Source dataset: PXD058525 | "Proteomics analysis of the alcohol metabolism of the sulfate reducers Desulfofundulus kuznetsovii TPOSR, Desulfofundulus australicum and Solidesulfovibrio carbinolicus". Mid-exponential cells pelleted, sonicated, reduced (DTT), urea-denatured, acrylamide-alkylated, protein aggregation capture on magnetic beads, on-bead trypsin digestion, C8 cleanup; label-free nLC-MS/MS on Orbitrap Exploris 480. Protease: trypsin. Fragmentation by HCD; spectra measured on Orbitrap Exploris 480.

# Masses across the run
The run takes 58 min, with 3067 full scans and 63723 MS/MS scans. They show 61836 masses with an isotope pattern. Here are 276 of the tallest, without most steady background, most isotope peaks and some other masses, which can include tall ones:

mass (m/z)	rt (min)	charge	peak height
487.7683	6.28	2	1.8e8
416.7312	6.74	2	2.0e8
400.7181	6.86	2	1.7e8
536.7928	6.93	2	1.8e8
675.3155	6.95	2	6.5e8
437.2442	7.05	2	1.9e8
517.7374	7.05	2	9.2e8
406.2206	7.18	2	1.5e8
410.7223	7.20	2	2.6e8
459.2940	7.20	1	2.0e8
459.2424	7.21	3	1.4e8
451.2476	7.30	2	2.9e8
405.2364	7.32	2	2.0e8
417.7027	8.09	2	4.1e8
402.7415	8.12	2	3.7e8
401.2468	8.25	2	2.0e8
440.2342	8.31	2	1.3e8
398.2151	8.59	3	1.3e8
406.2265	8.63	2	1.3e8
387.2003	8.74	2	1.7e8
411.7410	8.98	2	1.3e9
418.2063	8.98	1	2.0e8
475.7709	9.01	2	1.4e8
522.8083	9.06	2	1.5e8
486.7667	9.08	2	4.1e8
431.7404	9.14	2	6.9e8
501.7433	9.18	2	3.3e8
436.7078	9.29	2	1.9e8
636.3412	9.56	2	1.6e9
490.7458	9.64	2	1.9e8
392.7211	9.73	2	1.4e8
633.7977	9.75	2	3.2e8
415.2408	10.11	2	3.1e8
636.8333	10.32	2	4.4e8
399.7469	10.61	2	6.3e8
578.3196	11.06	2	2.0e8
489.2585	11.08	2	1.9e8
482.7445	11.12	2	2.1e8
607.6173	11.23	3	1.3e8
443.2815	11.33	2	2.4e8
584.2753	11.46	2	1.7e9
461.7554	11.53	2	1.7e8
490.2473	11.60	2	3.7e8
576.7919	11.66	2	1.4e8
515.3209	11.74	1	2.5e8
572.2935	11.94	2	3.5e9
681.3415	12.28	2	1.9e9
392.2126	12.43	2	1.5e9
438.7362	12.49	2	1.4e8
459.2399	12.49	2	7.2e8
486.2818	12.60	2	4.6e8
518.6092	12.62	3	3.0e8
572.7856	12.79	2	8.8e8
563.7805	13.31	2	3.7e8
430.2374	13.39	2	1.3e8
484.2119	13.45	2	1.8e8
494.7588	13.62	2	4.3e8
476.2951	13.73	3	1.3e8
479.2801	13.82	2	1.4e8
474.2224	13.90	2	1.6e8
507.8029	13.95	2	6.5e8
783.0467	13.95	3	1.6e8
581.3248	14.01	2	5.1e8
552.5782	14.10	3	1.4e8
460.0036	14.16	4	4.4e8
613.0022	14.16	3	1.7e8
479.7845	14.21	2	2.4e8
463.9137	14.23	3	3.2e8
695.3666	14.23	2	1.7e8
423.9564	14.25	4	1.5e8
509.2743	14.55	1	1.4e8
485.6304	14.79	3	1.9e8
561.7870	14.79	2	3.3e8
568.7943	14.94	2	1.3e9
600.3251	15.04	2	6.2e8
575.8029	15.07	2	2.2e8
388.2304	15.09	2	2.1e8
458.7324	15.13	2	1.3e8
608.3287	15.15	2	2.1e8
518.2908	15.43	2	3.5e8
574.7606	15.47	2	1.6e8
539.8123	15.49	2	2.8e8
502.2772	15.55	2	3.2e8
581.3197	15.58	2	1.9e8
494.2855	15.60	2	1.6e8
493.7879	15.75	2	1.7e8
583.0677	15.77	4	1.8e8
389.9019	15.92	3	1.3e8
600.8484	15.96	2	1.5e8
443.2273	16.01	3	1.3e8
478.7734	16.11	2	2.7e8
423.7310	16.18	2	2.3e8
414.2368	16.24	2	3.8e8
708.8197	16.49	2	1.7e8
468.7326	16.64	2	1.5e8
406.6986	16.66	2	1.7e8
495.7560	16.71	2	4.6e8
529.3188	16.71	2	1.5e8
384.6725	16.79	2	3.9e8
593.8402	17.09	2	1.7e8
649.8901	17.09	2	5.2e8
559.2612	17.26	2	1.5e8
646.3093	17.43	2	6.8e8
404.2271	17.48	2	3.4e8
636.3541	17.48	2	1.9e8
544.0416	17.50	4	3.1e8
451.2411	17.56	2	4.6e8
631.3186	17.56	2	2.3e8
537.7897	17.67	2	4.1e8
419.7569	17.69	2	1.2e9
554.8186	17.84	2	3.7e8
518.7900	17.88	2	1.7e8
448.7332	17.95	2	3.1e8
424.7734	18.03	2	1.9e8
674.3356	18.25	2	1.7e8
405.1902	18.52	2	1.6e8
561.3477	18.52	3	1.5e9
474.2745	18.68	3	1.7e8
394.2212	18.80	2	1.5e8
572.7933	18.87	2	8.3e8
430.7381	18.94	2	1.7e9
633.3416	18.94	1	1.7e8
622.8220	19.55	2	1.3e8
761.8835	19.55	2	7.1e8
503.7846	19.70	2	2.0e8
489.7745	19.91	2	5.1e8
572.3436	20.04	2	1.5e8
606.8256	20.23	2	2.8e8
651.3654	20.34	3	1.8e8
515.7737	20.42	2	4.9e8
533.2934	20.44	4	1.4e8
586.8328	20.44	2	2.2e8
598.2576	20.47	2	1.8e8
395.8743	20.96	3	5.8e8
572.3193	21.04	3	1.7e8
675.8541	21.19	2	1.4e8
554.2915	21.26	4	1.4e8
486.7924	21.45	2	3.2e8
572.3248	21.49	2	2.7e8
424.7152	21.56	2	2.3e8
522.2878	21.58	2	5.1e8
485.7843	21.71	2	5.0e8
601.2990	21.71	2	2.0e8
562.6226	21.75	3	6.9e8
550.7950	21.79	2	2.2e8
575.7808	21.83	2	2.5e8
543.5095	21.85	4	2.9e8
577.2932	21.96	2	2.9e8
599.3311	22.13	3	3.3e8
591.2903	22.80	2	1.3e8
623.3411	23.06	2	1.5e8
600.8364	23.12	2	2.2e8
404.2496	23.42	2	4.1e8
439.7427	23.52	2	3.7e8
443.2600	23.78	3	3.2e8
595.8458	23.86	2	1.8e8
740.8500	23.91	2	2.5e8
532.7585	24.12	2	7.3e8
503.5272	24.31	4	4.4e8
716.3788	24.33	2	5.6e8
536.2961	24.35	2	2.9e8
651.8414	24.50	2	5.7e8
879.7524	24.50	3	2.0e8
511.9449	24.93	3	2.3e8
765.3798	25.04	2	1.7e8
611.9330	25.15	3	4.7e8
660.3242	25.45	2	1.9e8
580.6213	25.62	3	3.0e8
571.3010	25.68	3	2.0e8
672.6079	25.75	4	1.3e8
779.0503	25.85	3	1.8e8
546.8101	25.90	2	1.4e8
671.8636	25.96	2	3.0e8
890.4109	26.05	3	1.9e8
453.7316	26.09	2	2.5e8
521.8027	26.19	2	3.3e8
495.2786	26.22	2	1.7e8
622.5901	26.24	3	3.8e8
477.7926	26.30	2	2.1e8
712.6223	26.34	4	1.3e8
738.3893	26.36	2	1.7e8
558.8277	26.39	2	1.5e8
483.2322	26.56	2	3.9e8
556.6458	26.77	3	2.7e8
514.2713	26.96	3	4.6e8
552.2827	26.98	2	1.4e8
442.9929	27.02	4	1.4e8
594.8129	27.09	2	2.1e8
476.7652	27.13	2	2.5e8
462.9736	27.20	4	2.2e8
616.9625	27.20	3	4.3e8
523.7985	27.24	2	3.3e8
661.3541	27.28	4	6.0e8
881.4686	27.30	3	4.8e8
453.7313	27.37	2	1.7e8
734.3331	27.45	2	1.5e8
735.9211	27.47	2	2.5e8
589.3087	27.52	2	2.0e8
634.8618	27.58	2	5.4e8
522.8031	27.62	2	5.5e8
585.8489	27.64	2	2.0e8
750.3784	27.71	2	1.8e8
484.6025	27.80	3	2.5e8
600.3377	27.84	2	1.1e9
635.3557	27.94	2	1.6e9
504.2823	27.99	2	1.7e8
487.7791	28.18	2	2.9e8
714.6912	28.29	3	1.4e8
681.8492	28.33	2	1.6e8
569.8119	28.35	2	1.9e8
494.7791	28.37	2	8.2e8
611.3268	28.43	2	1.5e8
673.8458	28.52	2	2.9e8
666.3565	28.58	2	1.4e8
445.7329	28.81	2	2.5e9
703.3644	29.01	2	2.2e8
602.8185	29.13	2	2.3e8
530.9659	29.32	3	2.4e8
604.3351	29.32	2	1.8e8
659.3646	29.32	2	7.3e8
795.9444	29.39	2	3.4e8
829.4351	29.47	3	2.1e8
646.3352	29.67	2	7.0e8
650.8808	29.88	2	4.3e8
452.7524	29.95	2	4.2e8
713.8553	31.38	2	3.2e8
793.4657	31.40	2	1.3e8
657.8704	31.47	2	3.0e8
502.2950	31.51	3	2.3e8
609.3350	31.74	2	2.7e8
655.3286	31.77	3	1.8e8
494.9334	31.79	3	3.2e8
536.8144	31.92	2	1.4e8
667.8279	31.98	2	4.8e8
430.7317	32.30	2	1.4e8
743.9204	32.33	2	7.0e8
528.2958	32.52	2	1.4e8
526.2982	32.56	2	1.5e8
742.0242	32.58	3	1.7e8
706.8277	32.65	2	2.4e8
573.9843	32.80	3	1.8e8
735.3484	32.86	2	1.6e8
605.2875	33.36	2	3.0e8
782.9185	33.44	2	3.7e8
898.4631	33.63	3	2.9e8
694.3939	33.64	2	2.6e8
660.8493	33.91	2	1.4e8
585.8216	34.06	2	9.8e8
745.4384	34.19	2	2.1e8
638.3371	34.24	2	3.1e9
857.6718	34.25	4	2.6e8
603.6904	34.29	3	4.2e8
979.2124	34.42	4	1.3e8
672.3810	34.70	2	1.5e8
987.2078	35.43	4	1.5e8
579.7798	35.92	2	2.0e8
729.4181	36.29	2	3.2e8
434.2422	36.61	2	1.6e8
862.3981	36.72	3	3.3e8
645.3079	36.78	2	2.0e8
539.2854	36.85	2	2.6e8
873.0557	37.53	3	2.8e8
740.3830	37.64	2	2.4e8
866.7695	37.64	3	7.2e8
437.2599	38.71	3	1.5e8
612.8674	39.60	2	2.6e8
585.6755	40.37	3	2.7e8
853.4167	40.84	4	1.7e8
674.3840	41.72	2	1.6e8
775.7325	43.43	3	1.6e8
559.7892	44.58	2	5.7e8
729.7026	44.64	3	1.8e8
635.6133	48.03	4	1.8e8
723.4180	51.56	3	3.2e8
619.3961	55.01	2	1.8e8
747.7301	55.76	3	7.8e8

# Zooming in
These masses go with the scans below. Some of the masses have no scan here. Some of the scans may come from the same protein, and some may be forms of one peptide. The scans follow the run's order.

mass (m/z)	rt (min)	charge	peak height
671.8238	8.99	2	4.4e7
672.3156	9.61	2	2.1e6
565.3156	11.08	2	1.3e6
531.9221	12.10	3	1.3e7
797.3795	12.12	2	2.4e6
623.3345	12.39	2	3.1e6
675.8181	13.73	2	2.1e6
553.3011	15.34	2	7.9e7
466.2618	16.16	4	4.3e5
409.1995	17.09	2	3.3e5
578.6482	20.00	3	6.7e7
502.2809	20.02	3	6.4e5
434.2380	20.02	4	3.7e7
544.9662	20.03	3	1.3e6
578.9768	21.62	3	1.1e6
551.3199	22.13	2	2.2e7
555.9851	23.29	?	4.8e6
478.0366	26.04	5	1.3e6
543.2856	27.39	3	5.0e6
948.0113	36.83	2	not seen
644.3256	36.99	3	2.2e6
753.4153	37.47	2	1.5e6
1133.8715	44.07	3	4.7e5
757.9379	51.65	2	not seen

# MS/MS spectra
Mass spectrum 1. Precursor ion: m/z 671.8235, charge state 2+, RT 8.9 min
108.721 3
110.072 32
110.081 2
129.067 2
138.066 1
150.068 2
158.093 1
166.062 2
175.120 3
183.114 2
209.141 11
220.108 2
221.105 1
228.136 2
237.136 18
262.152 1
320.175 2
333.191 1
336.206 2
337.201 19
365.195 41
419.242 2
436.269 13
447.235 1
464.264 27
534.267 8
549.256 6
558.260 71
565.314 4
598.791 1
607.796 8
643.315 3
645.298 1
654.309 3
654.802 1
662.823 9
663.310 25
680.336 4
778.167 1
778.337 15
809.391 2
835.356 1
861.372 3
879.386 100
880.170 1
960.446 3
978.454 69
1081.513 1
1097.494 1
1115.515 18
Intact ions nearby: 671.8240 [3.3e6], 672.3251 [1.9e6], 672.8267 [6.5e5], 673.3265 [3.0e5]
Assignment: GAVHVTDESNASR, 99%
Source protein: Glycerol kinase (glpK, A0A4P6I2I3, Solidesulfovibrio carbinolicus)
Fragment assignments:
110.07 → H immonium
129.07 → b2
158.09 → y1-NH3
175.12 → y1
209.14 → VH-CO internal
228.14 → b3
237.14 → VH internal
262.15 → y2
333.19 → y3
336.21 → VHV internal
337.20 → a4
365.20 → b4
436.27 → a5
447.24 → y4
464.26 → b5
534.27 → y5
549.26 → y10-H2O(2+)
558.26 → y10(2+)
565.31 → b6
598.79 → y11-H2O(2+)
607.80 → y11(2+)
643.32 → y12(2+)
645.30 → y6-H2O
662.82 → precursor-H2O(2+)
663.31 → y6
680.34 → b7
778.34 → y7
809.39 → b8
861.37 → y8-H2O
879.39 → y8
960.45 → y9-H2O
978.45 → y9
1097.49 → y10-H2O
1115.52 → y10

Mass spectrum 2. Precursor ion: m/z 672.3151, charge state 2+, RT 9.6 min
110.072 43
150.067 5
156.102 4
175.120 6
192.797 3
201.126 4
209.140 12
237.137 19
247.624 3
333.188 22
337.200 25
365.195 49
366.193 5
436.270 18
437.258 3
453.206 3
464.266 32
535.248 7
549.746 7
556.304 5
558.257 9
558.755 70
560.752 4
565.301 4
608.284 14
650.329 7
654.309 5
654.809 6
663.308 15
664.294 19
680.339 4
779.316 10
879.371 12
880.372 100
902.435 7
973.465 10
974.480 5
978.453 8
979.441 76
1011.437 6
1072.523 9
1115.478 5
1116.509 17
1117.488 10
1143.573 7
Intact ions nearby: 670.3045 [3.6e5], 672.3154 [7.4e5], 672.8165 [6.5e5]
Compared with scan 1, the neutral mass is about 0.98 Da heavier. Recurring here: that scan's b4, b5, b6, b7, y1 and y3. Moved by the same mass: that scan's y5 to 535.25, y6 to 664.29, y7 to 779.32, y8 to 880.37, y9 to 979.44.
Assignment: GAVHVTDESN(+0.98)ASR, 99%
Source protein: Glycerol kinase (glpK, A0A4P6I2I3, Solidesulfovibrio carbinolicus)
Fragment assignments:
110.07 → H immonium
175.12 → y1
201.13 → VT internal
209.14 → VH-CO internal
237.14 → VH internal
333.19 → y3
337.20 → a4
365.20 → b4
436.27 → a5
464.27 → b5
535.25 → y5
549.75 → y10-H2O(2+)
558.76 → y10(2+)
565.30 → b6
608.28 → y11(2+)
663.31 → precursor-H2O(2+)
664.29 → y6
680.34 → b7
779.32 → y7
880.37 → y8
979.44 → y9
1011.44 → b10
1116.51 → y10

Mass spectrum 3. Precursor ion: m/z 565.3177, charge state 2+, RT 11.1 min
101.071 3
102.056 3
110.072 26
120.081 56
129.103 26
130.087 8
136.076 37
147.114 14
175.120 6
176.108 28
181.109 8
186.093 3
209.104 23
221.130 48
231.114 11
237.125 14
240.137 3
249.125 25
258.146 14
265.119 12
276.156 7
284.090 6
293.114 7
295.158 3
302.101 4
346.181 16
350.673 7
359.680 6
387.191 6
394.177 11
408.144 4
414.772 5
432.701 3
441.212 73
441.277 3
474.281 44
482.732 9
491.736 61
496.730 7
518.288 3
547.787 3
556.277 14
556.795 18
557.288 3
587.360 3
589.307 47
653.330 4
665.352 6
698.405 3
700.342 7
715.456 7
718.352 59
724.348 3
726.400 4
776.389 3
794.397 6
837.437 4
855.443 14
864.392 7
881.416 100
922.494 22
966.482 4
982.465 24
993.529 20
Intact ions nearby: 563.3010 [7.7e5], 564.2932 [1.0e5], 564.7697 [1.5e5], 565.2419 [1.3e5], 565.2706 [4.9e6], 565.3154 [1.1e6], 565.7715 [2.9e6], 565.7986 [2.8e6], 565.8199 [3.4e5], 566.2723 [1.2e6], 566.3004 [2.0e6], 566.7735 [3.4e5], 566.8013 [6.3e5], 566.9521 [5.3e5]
Assignment: EGDIKQIAQK, 90%
Source protein: Glycerol kinase (glpK, A0A4P6I2I3, Solidesulfovibrio carbinolicus)
Fragment assignments:
101.07 → Q immonium
102.06 → a1
129.10 → y1-H2O
130.09 → y1-NH3
147.11 → y1
258.15 → y2-NH3
284.09 → b3-H2O
302.10 → b3
414.77 → y7(2+)
556.80 → precursor-NH3(2+)
587.36 → y5
653.33 → b6-H2O
715.46 → y6
837.44 → b8-H2O
855.44 → b8
966.48 → b9-NH3
Probable co-eluting peptide: HAKEFLEEK, 2+, precursor 565.80. Ions: b2 209.10, y2 276.16, y4 518.29, y5 665.35, b6 726.40, y6 794.40, y7 922.49, y8 993.53

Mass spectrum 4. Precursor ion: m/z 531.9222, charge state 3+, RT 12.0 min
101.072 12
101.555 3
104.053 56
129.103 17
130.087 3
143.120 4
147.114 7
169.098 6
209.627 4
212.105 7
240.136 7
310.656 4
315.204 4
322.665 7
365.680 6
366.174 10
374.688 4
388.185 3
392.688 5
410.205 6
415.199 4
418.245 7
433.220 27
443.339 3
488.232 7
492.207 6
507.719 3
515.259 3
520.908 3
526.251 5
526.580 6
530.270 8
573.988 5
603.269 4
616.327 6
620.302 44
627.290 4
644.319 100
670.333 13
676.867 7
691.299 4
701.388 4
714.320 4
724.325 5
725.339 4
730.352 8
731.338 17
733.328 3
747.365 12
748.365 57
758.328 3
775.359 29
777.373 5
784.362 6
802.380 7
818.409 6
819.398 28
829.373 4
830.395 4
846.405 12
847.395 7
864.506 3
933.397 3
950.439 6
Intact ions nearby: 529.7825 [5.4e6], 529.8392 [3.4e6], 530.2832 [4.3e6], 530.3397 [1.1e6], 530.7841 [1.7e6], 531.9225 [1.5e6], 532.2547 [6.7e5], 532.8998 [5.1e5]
Assignment: RFEPNMAQSDRDK, 99%
Source protein: Glycerol kinase (glpK, A0A4P6I2I3, Solidesulfovibrio carbinolicus)
Fragment assignments:
101.07 → Q immonium
104.05 → M immonium
129.10 → y1-H2O
130.09 → y1-NH3
147.11 → y1
209.63 → y3(2+)
212.11 → PN internal
310.66 → y5(2+)
322.67 → b5(2+)
365.68 → y6-H2O(2+)
366.17 → y6-NH3(2+)
374.69 → y6(2+)
388.19 → b6(2+)
410.21 → y7(2+)
418.25 → y3
433.22 → b3
515.26 → y4-H2O
526.25 → precursor-NH3(3+)
530.27 → b4
603.27 → y5-NH3
616.33 → a5
620.30 → y5
627.29 → b5-NH3
644.32 → b5
724.33 → b12(2+)
730.35 → y6-H2O
731.34 → y6-NH3
747.37 → a6
748.37 → y6
758.33 → b6-NH3
775.36 → b6
802.38 → y7-NH3
818.41 → a7
819.40 → y7
829.37 → b7-NH3
846.41 → b7
933.40 → y8-NH3
950.44 → y8

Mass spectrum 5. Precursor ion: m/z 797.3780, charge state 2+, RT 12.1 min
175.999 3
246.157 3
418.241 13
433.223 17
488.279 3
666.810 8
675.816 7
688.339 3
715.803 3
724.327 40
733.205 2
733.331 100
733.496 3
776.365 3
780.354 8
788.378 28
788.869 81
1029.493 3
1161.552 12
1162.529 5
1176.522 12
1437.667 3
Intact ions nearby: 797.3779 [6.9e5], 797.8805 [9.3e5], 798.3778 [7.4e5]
The same neutral mass as scan 4, in a different charge state and at about the same time. The peaks in common include that scan's b3, b12(2+) and y3.
Assignment: RFEPNMAQSDRDK, 90%
Source protein: Glycerol kinase (glpK, A0A4P6I2I3, Solidesulfovibrio carbinolicus)
Fragment assignments:
418.24 → y3
433.22 → b3
666.81 → b11(2+)
715.80 → b12-NH3(2+)
724.33 → b12(2+)
788.38 → precursor-H2O(2+)
788.87 → precursor-NH3(2+)
1161.55 → y10
1176.52 → b10
1437.67 → y12

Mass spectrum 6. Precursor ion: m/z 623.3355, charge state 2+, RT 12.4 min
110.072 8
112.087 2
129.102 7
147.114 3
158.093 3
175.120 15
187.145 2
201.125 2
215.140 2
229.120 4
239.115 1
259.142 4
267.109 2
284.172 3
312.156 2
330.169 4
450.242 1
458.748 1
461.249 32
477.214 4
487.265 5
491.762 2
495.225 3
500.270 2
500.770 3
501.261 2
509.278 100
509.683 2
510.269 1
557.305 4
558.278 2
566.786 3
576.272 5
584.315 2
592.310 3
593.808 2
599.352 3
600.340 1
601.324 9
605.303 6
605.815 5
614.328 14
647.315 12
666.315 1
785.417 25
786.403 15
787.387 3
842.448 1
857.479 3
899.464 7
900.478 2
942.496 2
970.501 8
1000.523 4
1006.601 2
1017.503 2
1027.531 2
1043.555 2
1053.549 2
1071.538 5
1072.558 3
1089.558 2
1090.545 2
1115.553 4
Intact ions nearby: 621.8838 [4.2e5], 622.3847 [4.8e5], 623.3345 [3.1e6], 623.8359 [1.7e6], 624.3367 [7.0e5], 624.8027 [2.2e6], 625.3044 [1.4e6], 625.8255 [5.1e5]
Assignment: LDTLRADGGATR, 99%
Source protein: Glycerol kinase (glpK, A0A4P6I2I3, Solidesulfovibrio carbinolicus)
Fragment assignments:
112.09 → R-NH3 immonium
158.09 → y1-NH3
175.12 → y1
187.15 → TL-CO internal
201.13 → a2
215.14 → TL internal
229.12 → b2
259.14 → y2-NH3
312.16 → b3-H2O
330.17 → b3
450.24 → y9-NH3(2+)
458.75 → y9(2+)
461.25 → y5
500.27 → y10-H2O(2+)
500.77 → y10-NH3(2+)
509.28 → y10(2+)
558.28 → y11-NH3(2+)
566.79 → y11(2+)
576.27 → y6
599.35 → b5
614.33 → precursor-H2O(2+)
647.32 → y7
785.42 → b7
842.45 → b8
899.46 → b9
970.50 → b10
1000.52 → y10-NH3
1043.56 → a11
1053.55 → b11-H2O
1071.54 → b11
1115.55 → y11-NH3

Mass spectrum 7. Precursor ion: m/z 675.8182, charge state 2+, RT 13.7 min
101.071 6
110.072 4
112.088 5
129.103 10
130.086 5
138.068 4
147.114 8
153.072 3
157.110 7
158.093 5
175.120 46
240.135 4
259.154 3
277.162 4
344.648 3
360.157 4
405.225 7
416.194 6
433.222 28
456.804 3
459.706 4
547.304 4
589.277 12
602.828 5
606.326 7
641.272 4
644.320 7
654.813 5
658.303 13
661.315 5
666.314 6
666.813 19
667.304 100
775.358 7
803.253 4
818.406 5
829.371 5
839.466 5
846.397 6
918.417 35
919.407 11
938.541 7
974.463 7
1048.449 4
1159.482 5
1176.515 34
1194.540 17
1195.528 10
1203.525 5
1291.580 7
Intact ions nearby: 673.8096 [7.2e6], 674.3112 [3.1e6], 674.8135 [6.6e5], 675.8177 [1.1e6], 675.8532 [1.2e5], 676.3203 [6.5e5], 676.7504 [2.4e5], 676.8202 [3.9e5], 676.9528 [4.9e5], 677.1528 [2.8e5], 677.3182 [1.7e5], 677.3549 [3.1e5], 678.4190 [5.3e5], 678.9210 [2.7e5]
Against scan 5, this peptide measures about 243.12 Da lighter. Recurring here: scan 5's b3 and b10. Shifted by that mass: that scan's y3 to 175.12 (y1 here), y10 to 918.42 (y8 here), y12 to 1194.54 (y10 here).
Assignment: RFEPNMAQSDR, 99%
Source protein: Glycerol kinase (glpK, A0A4P6I2I3, Solidesulfovibrio carbinolicus)
Fragment assignments:
101.07 → Q immonium
112.09 → R-NH3 immonium
157.11 → y1-H2O
158.09 → y1-NH3
175.12 → y1
360.16 → y3-NH3
405.23 → a3
416.19 → b3-NH3
433.22 → b3
459.71 → y8(2+)
644.32 → b5
666.81 → precursor-H2O(2+)
667.30 → precursor-NH3(2+)
775.36 → b6
818.41 → a7
829.37 → b7-NH3
846.40 → b7
918.42 → y8
974.46 → b8
1159.48 → b10-NH3
1176.52 → b10
1194.54 → y10

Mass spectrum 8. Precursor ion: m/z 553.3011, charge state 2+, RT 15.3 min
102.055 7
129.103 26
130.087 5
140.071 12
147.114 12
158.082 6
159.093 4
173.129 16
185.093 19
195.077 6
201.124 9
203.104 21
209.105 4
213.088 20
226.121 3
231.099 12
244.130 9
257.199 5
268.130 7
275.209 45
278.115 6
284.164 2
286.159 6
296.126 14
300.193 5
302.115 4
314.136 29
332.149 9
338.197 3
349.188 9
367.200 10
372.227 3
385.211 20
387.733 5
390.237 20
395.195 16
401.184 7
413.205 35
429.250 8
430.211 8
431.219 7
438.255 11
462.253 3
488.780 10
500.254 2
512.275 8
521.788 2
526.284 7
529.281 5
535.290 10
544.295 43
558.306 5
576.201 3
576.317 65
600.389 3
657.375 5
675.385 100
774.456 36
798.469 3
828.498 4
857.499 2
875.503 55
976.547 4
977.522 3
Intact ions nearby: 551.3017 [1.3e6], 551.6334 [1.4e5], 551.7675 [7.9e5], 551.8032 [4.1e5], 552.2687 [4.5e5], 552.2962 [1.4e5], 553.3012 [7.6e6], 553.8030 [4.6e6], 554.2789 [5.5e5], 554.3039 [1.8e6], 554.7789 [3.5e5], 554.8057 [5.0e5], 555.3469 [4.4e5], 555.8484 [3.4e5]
Assignment: ETTVVWDKK, 99%
Source protein: Glycerol kinase (glpK, A0A4P6I2I3, Solidesulfovibrio carbinolicus)
Fragment assignments:
102.06 → a1
129.10 → y1-H2O
130.09 → y1-NH3
147.11 → y1
159.09 → W immonium
173.13 → TV-CO internal
201.12 → TV internal
203.10 → a2
213.09 → b2-H2O
231.10 → b2
244.13 → DK internal
257.20 → y2-H2O
275.21 → y2
286.16 → VW internal
300.19 → TVV internal
302.12 → WD internal
314.14 → b3-H2O
332.15 → b3
338.20 → y5(2+)
372.23 → y3-H2O
387.73 → y6(2+)
390.24 → y3
401.18 → VWD internal
413.21 → b4-H2O
429.25 → y7-H2O(2+)
430.21 → WDK internal
431.22 → b4
438.26 → y7(2+)
488.78 → y8(2+)
500.25 → VVWD internal
512.28 → b5-H2O
529.28 → VWDK internal
544.30 → precursor-H2O(2+)
558.31 → y4-H2O
576.32 → y4
657.38 → y5-H2O
675.39 → y5
774.46 → y6
857.50 → y7-H2O
875.50 → y7
976.55 → y8

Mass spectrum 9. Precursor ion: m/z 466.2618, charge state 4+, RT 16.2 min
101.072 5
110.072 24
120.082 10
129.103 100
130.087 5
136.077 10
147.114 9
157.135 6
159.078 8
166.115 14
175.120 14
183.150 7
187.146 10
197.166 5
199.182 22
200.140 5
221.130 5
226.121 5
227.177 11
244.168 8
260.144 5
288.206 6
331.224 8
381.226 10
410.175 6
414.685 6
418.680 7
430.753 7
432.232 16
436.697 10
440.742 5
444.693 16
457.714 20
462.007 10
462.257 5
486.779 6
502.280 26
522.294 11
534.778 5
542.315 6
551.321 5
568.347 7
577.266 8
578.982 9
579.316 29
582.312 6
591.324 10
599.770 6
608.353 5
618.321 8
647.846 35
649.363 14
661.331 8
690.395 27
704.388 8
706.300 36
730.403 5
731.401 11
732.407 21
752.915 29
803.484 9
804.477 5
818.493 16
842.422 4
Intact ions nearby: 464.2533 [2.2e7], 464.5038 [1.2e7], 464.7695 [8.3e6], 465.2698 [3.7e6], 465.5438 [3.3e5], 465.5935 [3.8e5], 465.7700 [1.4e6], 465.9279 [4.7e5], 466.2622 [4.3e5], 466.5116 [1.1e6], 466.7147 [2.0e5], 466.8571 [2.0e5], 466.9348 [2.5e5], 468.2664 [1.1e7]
Assignment: KTGAPIHNAIVWQDRR, 99%
Source protein: Glycerol kinase (glpK, A0A4P6I2I3, Solidesulfovibrio carbinolicus)
Fragment assignments:
101.07 → Q immonium
110.07 → H immonium
166.12 → y2(2+)
175.12 → y1
226.12 → GAP internal
331.22 → y2
432.23 → y10(3+)
462.01 → precursor-NH3(4+)
462.26 → precursor-NH3(4+) 13C
486.78 → y7(2+)
502.28 → y12(3+)
522.29 → y8(2+)
551.32 → b6-NH3
568.35 → b6
579.32 → y9(2+)
647.85 → y10(2+)
704.39 → y11(2+)
752.92 → y12(2+)

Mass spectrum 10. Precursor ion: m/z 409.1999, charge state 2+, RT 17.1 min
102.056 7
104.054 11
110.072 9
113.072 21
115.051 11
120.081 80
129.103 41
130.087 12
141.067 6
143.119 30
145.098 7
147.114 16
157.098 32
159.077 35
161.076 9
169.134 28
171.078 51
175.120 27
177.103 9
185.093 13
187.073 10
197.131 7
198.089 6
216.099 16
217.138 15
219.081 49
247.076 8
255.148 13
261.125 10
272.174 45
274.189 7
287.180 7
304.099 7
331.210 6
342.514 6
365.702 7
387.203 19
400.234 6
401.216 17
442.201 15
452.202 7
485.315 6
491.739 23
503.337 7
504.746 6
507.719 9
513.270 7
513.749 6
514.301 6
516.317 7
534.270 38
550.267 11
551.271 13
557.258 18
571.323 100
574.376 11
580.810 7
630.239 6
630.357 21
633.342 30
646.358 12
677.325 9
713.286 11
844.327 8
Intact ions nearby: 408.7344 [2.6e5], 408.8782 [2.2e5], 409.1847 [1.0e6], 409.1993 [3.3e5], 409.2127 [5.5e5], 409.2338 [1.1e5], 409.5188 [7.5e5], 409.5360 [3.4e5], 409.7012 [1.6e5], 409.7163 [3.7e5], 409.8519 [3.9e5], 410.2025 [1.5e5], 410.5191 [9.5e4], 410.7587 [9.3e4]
Assignment: DMGLEPR, 98%
Source protein: Diaminopimelate decarboxylase (C3Y92_10165, A0A4P6HNF5, Solidesulfovibrio carbinolicus)
Fragment assignments:
102.06 → E immonium
104.05 → M immonium
175.12 → y1
219.08 → a2
247.08 → b2
255.15 → y2-NH3
272.17 → y2
304.10 → b3
401.22 → y3
514.30 → y4
571.32 → y5

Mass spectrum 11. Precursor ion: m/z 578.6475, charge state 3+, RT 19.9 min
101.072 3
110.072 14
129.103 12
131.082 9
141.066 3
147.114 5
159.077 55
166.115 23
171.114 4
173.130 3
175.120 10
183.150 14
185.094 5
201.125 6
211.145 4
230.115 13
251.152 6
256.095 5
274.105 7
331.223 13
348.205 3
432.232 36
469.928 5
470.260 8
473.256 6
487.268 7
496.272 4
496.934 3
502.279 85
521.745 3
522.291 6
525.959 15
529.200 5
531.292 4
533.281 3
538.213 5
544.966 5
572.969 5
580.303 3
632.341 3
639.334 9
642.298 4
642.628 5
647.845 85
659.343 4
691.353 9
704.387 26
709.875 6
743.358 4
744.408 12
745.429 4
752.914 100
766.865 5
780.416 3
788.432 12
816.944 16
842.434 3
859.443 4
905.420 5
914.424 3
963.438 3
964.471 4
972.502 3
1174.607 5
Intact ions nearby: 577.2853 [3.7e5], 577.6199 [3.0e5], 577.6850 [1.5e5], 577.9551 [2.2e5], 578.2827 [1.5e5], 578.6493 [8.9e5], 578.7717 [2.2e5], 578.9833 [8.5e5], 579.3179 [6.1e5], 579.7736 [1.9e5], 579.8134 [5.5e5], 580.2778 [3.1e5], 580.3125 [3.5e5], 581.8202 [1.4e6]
Compared with scan 9, the neutral mass is about 128.10 Da lighter. The peaks in common include that scan's y1, y2, y2(2+), y8(2+), y10(2+), y11(2+), y12(2+) and y12(3+).
Assignment: TGAPIHNAIVWQDRR, 99%
Source protein: Glycerol kinase (glpK, A0A4P6I2I3, Solidesulfovibrio carbinolicus)
Fragment assignments:
101.07 → Q immonium
110.07 → H immonium
131.08 → a2
141.07 → b2-H2O
159.08 → b2
166.12 → y2(2+)
175.12 → y1
183.15 → PI-CO internal
211.15 → PI internal
230.12 → b3
251.15 → IH internal
331.22 → y2
348.21 → PIH internal
502.28 → y12(3+)
522.29 → y8(2+)
525.96 → y13(3+)
544.97 → y14(3+)
572.97 → precursor-NH3(3+)
639.33 → y10-NH3(2+)
647.85 → y10(2+)
691.35 → b7
704.39 → y11(2+)
743.36 → y5-NH3
744.41 → y12-NH3(2+)
752.91 → y12(2+)
780.42 → b14(2+)
788.43 → y13(2+)
816.94 → y14(2+)
842.43 → y6-NH3

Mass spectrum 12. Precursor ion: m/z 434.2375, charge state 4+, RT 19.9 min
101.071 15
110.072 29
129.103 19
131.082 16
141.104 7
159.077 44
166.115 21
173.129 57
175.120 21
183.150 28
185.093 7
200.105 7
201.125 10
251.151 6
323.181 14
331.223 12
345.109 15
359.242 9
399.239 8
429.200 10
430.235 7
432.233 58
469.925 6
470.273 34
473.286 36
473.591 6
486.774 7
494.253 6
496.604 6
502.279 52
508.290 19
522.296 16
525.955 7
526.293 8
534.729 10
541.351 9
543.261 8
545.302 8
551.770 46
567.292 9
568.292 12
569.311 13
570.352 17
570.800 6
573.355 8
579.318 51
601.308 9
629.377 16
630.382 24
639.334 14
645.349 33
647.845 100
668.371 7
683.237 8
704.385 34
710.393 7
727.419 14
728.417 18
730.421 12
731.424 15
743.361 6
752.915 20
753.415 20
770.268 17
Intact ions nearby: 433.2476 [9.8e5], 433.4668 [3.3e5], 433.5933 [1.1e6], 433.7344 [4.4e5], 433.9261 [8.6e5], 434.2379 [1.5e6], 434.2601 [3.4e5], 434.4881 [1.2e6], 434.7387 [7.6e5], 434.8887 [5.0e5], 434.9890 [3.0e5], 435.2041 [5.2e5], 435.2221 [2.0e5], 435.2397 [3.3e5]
The same neutral mass as scan 11, at another charge and at about the same time. Recurring here: that scan's y2, y2(2+), y8(2+), y10(2+), y11(2+), y12(2+), y12(3+) and y13(3+).
Assignment: TGAPIHNAIVWQDRR, 99%
Source protein: Glycerol kinase (glpK, A0A4P6I2I3, Solidesulfovibrio carbinolicus)
Fragment assignments:
101.07 → Q immonium
110.07 → H immonium
131.08 → a2
159.08 → b2
166.12 → y2(2+)
175.12 → y1
251.15 → IH internal
331.22 → y2
430.24 → y6(2+)
432.23 → y10(3+)
469.93 → y11(3+)
486.77 → y7(2+)
502.28 → y12(3+)
522.30 → y8(2+)
525.96 → y13(3+)
526.29 → y13(3+) 13C
570.80 → y9-NH3(2+)
579.32 → y9(2+)
639.33 → y10-NH3(2+)
647.85 → y10(2+)
704.39 → y11(2+)
743.36 → y5-NH3
752.92 → y12(2+)
753.42 → y12(2+) 13C
Probable co-eluting peptide: RIEAVTGVNALR, 3+, precursor 433.59. Ions: y3 359.24, b3 399.24, b4 470.27, y4 473.29, y6 629.38, b7 727.42, y7 730.42

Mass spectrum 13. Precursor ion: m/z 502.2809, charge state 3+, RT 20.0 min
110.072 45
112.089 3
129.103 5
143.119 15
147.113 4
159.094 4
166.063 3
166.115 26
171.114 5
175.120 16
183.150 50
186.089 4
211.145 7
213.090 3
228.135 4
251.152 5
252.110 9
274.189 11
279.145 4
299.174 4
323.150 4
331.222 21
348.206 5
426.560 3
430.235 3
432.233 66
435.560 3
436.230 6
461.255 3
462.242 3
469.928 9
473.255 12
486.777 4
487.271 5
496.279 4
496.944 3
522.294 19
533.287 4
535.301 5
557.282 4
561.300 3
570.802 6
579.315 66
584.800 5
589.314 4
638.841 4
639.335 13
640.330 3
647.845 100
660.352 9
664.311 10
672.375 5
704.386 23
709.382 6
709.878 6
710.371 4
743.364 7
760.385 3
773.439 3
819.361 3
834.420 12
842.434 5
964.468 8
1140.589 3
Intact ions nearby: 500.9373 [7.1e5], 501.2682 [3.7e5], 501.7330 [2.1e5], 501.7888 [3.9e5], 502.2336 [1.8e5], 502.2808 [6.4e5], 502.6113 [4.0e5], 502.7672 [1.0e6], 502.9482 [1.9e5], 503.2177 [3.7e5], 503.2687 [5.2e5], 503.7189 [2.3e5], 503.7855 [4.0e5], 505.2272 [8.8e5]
Compared with scan 11, this peptide measures about 229.10 Da lighter. Recurring here: scan 11's y1, y2, y2(2+), y8(2+), y10(2+) and y11(2+).
Assignment: PIHNAIVWQDRR, 99%
Source protein: Glycerol kinase (glpK, A0A4P6I2I3, Solidesulfovibrio carbinolicus)
Fragment assignments:
110.07 → H immonium
112.09 → R-NH3 immonium
159.09 → W immonium
166.12 → y2(2+)
175.12 → y1
183.15 → a2
186.09 → NA internal
211.15 → b2
251.15 → IH internal
252.11 → HN internal
279.15 → y4-NH3(2+)
299.17 → NAI internal
323.15 → HNA internal
331.22 → y2
348.21 → b3
430.24 → y6(2+)
432.23 → y10(3+)
436.23 → IHNA internal
469.93 → y11(3+)
486.78 → y7(2+)
496.28 → precursor-H2O(3+)
522.29 → y8(2+)
533.29 → b5
557.28 → y4-NH3
570.80 → y9-NH3(2+)
579.32 → y9(2+)
638.84 → y10-H2O(2+)
639.34 → y10-NH3(2+)
647.85 → y10(2+)
704.39 → y11(2+)
743.36 → y5-NH3
760.39 → y5
842.43 → y6-NH3
1140.59 → y9-NH3

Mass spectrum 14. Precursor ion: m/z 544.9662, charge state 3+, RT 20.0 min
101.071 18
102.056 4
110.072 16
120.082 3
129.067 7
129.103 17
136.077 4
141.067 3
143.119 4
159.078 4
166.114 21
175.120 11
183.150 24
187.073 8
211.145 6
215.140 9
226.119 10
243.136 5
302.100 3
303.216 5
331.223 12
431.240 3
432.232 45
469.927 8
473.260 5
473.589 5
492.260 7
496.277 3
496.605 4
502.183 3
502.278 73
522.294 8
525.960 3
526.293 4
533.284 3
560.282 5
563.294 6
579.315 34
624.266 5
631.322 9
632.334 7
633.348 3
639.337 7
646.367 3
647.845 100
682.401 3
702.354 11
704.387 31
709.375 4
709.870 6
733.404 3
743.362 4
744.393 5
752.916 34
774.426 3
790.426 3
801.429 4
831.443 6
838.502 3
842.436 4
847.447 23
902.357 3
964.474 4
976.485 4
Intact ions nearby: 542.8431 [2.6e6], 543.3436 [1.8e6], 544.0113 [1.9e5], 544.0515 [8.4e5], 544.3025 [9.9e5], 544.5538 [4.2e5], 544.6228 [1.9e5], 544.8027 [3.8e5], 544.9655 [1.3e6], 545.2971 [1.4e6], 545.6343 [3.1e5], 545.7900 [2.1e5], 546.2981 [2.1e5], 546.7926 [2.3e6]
Compared with scan 11, this peptide measures about 101.04 Da lighter. The peaks in common include that scan's y2, y2(2+), y8(2+), y10(2+), y11(2+), y12(2+), y12(3+) and y13(3+). Moved by the same mass: scan 11's b3 to 129.07 (b2 here).
Assignment: GAPIHNAIVWQDRR, 99%
Source protein: Glycerol kinase (glpK, A0A4P6I2I3, Solidesulfovibrio carbinolicus)
Fragment assignments:
101.07 → a2
110.07 → H immonium
129.07 → b2
166.11 → y2(2+)
175.12 → y1
183.15 → PI-CO internal
211.15 → PI internal
226.12 → b3
331.22 → y2
469.93 → y11(3+)
502.28 → y12(3+)
522.29 → y8(2+)
525.96 → y13(3+)
526.29 → y13(3+) 13C
533.28 → PIHNA internal
579.32 → y9(2+)
639.34 → y10-NH3(2+)
646.37 → PIHNAI internal
647.85 → y10(2+)
704.39 → y11(2+)
743.36 → y5-NH3
744.39 → y12-NH3(2+)
752.92 → y12(2+)
774.43 → b8
842.44 → y6-NH3

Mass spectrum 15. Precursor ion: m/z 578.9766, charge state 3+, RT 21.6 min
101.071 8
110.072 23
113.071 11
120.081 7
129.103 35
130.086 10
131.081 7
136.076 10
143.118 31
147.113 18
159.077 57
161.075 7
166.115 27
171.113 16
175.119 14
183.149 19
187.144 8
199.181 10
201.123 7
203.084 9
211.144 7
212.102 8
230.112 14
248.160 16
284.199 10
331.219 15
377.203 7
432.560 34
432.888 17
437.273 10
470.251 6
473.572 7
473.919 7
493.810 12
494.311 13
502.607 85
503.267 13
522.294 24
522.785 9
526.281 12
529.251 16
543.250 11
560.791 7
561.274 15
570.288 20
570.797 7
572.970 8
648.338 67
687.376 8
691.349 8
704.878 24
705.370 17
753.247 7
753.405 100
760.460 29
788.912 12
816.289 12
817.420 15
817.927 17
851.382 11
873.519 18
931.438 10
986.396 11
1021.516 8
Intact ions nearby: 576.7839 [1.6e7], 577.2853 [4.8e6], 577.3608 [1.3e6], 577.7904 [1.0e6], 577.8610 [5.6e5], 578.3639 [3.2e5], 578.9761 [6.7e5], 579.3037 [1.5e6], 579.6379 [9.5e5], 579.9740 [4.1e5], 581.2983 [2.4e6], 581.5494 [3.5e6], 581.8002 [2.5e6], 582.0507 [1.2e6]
Relative to scan 12, this peptide measures about 0.99 Da heavier. Shared peaks include scan 12's b2, y1, y2, y2(2+) and y8(2+). Moved by the same mass, divided by the ion's charge: that scan's y10(2+) to 648.34, y11(2+) to 704.88, y12(2+) to 753.41, y12(3+) to 502.61, y13(3+) to 526.28.
Assignment: TGAPIHN(+0.98)AIVWQDRR, 60% / TGAPIHNAIVWQ(+0.98)DRR, 35%
Positional isomers that this scan does not fully resolve.
Source protein: Glycerol kinase (glpK, A0A4P6I2I3, Solidesulfovibrio carbinolicus)
Fragment assignments (top candidate):
101.07 → Q immonium
110.07 → H immonium
131.08 → a2
159.08 → b2
166.12 → y2(2+)
175.12 → y1
212.10 → b3-H2O
230.11 → b3
284.20 → AIV internal
331.22 → y2
502.61 → y12(3+)
522.29 → y8(2+)
526.28 → y13(3+)
570.80 → y9-H2O(2+)
572.97 → precursor-H2O(3+)
648.34 → y10(2+)
704.88 → y11(2+)
753.41 → y12(2+)
788.91 → y13(2+)
817.42 → y14(2+)
817.93 → y14(2+) 13C

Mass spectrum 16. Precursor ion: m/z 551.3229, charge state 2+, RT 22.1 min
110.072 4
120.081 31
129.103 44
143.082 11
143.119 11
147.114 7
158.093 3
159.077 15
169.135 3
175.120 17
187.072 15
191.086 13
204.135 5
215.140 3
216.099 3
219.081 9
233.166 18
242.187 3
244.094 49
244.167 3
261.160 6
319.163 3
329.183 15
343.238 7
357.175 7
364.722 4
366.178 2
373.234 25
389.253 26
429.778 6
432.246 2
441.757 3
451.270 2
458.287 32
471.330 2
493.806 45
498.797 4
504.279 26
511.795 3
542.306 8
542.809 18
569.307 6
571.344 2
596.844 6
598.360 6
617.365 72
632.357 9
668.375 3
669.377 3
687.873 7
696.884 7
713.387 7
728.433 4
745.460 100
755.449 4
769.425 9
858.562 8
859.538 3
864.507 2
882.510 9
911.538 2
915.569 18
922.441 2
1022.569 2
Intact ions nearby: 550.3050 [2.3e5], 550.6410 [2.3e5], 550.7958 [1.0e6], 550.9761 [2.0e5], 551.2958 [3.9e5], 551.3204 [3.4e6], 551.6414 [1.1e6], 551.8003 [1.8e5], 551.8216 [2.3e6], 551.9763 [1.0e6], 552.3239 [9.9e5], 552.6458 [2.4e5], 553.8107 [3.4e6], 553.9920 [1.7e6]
Assignment: DAGIKLDTLR, 99%
Source protein: Glycerol kinase (glpK, A0A4P6I2I3, Solidesulfovibrio carbinolicus)
Fragment assignments:
158.09 → y1-NH3
159.08 → a2
175.12 → y1
187.07 → b2
215.14 → TL internal
216.10 → a3
242.19 → IK internal
244.09 → b3
329.18 → a4
357.18 → b4
364.72 → y6-NH3(2+)
373.23 → y6(2+)
389.25 → y3
429.78 → y7(2+)
458.29 → y8(2+)
493.81 → y9(2+)
504.28 → y4
542.81 → precursor-NH3(2+)
598.36 → b6
617.37 → y5
713.39 → b7
728.43 → y6-NH3
745.46 → y6
915.57 → y8
Probable co-eluting peptide: SMLTVHIDGK, 2+, precursor 550.80. Ions: y1 147.11, y2 204.14, b2 219.08, y3 319.16, y4 432.25, y5 569.31, y6 668.38, y7 769.43, y8 882.51

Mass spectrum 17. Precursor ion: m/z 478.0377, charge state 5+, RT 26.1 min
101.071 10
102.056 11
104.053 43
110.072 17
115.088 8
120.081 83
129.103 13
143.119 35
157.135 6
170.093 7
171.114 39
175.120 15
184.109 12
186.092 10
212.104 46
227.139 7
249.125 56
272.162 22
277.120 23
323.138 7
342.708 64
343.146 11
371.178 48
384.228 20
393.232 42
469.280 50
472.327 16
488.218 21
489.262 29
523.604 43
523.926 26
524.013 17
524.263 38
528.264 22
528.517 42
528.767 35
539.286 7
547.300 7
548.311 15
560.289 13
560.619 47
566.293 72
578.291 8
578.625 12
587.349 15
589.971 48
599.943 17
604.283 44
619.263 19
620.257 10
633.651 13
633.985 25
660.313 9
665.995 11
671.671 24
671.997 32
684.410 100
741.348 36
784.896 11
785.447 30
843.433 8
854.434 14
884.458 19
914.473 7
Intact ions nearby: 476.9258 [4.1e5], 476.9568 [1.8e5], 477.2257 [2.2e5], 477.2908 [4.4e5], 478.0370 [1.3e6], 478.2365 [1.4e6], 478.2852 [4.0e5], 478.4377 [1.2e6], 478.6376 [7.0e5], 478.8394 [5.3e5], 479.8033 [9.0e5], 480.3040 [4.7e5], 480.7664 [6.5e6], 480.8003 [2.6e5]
Assignment: FEPNMAQSDRDKLLHDWQR, 99%
Source protein: Glycerol kinase (glpK, A0A4P6I2I3, Solidesulfovibrio carbinolicus)
Fragment assignments:
101.07 → Q immonium
102.06 → E immonium
104.05 → M immonium
110.07 → H immonium
120.08 → F immonium
175.12 → y1
184.11 → PN-CO internal
212.10 → PN internal
249.13 → a2
277.12 → b2
343.15 → PNM internal
371.18 → y5(2+)
488.22 → b4
489.26 → y3
523.60 → y12(3+)
548.31 → y8(2+)
566.29 → y13(3+)
589.97 → y14(3+)
604.28 → y4
619.26 → b5
633.65 → y15(3+)
633.99 → y15(3+) 13C
671.67 → y16(3+)
741.35 → y5
784.90 → y12(2+)
854.43 → y6
884.46 → y14(2+)

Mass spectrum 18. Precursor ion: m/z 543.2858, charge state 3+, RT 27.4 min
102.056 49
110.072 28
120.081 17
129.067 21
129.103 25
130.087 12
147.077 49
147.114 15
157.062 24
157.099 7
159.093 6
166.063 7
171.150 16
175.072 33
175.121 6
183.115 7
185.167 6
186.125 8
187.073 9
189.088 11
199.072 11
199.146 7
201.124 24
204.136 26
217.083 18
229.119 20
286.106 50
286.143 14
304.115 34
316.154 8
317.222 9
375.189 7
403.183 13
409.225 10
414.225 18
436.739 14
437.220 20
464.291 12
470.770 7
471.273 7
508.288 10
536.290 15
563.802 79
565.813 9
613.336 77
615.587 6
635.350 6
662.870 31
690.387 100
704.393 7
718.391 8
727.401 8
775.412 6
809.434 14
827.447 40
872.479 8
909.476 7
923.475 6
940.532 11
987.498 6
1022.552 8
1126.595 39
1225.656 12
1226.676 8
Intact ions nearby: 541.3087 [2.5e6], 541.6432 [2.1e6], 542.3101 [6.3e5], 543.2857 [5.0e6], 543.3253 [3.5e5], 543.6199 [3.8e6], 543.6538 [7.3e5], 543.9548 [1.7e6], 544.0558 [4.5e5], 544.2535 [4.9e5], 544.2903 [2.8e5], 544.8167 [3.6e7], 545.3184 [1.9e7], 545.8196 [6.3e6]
Assignment: SSEVVGEIHPEFLGK, 99%
Source protein: Glycerol kinase (glpK, A0A4P6I2I3, Solidesulfovibrio carbinolicus)
Fragment assignments:
102.06 → E immonium
110.07 → H immonium
120.08 → F immonium
129.10 → y1-H2O
130.09 → y1-NH3
147.08 → a2
147.11 → y1
157.06 → b2-H2O
157.10 → VG internal
171.15 → VV-CO internal
175.07 → b2
186.13 → y2-H2O
187.07 → GE internal
189.09 → SE-CO internal
199.07 → SE-H2O internal
199.15 → VV internal
201.12 → EV-CO internal
204.14 → y2
217.08 → SE internal
229.12 → EV internal
286.11 → b3-H2O
286.14 → VGE internal
304.12 → b3
316.15 → SEV internal
317.22 → y3
375.19 → a4
403.18 → b4
414.23 → y7(2+)
437.22 → GEIH internal
464.29 → y4
470.77 → y8(2+)
471.27 → y8(2+) 13C
563.80 → y10(2+)
613.34 → y11(2+)
662.87 → y12(2+)
690.39 → y6
718.39 → y13-H2O(2+)
809.43 → y7-H2O
827.45 → y7
940.53 → y8
1126.60 → y10
1225.66 → y11

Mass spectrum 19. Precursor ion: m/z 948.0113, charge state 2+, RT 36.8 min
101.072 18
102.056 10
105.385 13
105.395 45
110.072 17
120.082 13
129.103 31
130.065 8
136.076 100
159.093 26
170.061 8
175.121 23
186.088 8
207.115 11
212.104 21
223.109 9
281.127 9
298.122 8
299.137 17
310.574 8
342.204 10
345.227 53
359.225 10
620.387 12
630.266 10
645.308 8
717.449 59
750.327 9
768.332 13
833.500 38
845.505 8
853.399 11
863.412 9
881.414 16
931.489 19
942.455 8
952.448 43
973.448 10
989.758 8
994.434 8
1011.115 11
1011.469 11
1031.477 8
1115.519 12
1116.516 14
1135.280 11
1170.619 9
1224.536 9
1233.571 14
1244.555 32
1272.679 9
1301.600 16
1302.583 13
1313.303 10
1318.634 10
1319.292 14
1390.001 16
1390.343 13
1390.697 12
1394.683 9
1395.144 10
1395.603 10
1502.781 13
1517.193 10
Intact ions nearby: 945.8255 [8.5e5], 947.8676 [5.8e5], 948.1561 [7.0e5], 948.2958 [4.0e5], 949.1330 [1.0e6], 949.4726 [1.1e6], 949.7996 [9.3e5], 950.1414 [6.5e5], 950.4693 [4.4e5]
Assignment: not identified

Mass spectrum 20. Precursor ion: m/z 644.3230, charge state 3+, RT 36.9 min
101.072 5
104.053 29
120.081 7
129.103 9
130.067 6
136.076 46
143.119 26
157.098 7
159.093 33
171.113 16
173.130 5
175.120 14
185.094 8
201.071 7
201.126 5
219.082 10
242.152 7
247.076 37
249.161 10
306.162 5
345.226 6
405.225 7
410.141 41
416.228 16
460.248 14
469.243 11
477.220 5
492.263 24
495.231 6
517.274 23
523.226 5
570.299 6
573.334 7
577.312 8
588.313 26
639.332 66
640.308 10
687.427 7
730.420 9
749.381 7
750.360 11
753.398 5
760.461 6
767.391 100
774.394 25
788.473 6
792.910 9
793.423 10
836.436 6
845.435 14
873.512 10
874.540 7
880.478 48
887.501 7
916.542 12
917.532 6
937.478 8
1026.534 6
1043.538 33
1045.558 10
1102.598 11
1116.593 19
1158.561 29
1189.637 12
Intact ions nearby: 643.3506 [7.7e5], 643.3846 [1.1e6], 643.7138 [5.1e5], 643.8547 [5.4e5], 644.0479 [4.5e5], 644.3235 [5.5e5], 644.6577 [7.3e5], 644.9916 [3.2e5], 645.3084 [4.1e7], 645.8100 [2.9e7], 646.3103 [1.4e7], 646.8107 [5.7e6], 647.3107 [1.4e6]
Assignment: PSNNNLLTTMAWATPSGR, 99%
Source protein: Glycerol kinase (glpK, A0A4P6I2I3, Solidesulfovibrio carbinolicus)
Fragment assignments:
104.05 → M immonium
157.10 → a2
159.09 → W immonium
175.12 → y1
185.09 → b2
416.23 → y4
517.27 → y5
570.30 → y6-H2O
588.31 → y6
640.31 → b6
753.40 → b7
774.39 → y7
836.44 → b8-H2O
845.44 → y8
937.48 → b9-H2O

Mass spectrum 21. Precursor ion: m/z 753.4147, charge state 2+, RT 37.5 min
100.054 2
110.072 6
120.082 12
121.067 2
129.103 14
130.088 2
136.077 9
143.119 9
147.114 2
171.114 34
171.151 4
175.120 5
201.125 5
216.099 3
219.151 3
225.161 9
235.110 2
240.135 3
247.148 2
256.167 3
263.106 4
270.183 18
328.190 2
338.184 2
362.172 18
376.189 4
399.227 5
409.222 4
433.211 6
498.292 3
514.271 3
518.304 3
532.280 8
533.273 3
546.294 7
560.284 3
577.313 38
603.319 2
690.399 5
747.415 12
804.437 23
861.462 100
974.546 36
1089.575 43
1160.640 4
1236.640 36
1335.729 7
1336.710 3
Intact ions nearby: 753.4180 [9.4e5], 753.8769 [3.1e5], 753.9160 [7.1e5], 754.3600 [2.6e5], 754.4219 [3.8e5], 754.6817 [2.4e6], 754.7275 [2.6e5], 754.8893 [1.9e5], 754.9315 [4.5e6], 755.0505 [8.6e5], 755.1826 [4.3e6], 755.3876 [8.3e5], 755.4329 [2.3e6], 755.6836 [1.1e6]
Assignment: VAVFDLGGGLPAAYR, 99%
Source protein: Diaminopimelate decarboxylase (C3Y92_10165, A0A4P6HNF5, Solidesulfovibrio carbinolicus)
Fragment assignments:
120.08 → F immonium
136.08 → Y immonium
143.12 → a2
171.11 → b2
175.12 → y1
219.15 → VF-CO internal
235.11 → AY internal
240.14 → PAA internal
247.15 → VF internal
263.11 → FD internal
270.18 → b3
338.18 → y2
362.17 → VFD internal
376.19 → FDL internal
409.22 → y3
433.21 → AVFD internal
514.27 → b5-H2O
532.28 → b5
560.28 → y5-NH3
577.31 → y5
690.40 → y6
747.42 → y7
804.44 → y8
861.46 → y9
974.55 → y10
1089.58 → y11
1236.64 → y12

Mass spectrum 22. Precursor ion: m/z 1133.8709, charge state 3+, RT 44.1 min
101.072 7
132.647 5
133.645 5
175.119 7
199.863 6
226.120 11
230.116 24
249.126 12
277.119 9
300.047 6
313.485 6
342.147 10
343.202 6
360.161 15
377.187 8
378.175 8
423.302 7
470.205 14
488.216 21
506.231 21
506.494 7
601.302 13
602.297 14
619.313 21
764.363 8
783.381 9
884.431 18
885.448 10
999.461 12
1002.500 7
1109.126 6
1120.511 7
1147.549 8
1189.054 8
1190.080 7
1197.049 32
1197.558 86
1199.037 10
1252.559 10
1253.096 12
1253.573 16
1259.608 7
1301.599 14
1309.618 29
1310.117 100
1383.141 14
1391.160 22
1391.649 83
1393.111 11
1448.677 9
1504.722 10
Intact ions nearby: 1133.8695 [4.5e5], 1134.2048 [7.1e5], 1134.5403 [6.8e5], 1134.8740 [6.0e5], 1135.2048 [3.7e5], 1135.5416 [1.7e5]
Assignment: EFTQIYPQPGWVEHNANEIFDTQSYVMR, 90%
Source protein: Glycerol kinase (glpK, A0A4P6I2I3, Solidesulfovibrio carbinolicus)
Fragment assignments:
101.07 → Q immonium
175.12 → y1
249.13 → a2
277.12 → b2
343.20 → TQI internal
360.16 → b3-H2O
377.19 → FTQ internal
488.22 → b4-H2O
506.23 → b4
601.30 → b5-H2O
619.31 → b5
764.36 → b6-H2O
783.38 → y6
884.43 → y7
999.46 → y8
1197.05 → y20(2+)
1197.56 → y20(2+) 13C
1252.56 → y21-NH3(2+)
1259.61 → y10
1309.62 → y22(2+)
1391.16 → y23(2+)

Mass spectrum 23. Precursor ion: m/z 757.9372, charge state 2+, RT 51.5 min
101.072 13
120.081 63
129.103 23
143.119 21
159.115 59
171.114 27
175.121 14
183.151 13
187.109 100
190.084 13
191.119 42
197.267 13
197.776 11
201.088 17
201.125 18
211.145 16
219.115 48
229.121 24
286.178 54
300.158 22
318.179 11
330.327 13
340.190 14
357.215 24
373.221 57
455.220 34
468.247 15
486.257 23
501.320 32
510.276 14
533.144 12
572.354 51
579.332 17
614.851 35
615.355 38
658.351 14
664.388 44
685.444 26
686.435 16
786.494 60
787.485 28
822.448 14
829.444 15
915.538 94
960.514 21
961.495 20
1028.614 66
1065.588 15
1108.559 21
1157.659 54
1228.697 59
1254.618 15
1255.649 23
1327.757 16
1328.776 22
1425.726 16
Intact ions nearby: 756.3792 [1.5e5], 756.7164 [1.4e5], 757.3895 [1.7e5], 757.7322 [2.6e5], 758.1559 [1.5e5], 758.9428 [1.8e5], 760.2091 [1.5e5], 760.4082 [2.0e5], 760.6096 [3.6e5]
Assignment: unassigned

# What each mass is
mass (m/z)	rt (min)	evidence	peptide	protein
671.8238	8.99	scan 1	GAVHVTDESNASR	glpK
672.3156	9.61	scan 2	GAVHVTDESN(+0.98)ASR	glpK
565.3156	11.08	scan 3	EGDIKQIAQK	glpK
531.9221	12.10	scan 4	RFEPNMAQSDRDK	glpK
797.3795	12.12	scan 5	RFEPNMAQSDRDK	glpK
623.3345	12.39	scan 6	LDTLRADGGATR	glpK
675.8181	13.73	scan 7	RFEPNMAQSDR	glpK
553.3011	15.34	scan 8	ETTVVWDKK	glpK
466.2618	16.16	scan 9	KTGAPIHNAIVWQDRR	glpK
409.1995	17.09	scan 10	DMGLEPR	Diaminopimelate decarboxylase (A0A4P6HNF5)
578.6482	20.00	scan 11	TGAPIHNAIVWQDRR	glpK
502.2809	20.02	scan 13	PIHNAIVWQDRR	glpK
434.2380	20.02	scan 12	TGAPIHNAIVWQDRR	glpK
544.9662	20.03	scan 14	GAPIHNAIVWQDRR	glpK
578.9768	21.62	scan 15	TGAPIHN(+0.98)AIVWQDRR (site uncertain)	glpK
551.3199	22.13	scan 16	DAGIKLDTLR	glpK
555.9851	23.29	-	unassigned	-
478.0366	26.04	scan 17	FEPNMAQSDRDKLLHDWQR	glpK
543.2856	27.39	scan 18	SSEVVGEIHPEFLGK	glpK
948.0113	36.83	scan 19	unassigned	-
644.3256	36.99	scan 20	PSNNNLLTTMAWATPSGR	glpK
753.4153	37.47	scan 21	VAVFDLGGGLPAAYR	Diaminopimelate decarboxylase (A0A4P6HNF5)
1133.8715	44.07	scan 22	EFTQIYPQPGWVEHNANEIFDTQSYVMR	glpK
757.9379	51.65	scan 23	unassigned	-

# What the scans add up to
- Scans 1, 2, 3, 4, 5, 6, 7, 8, 9, 11, 12, 13, 14, 15, 16, 17, 18, 20 and 22: 15 peptides of Glycerol kinase (glpK, A0A4P6I2I3, Solidesulfovibrio carbinolicus). These scans cover residues 23-60, 83-106, 175-187, 219-233, 279-296, 396-412 and 467-486 of its 497 residues.
- Scans 10 and 21: 2 peptides of Diaminopimelate decarboxylase (C3Y92_10165, A0A4P6HNF5, Solidesulfovibrio carbinolicus). These scans cover residues 128-134 and 220-234 of its 417 residues.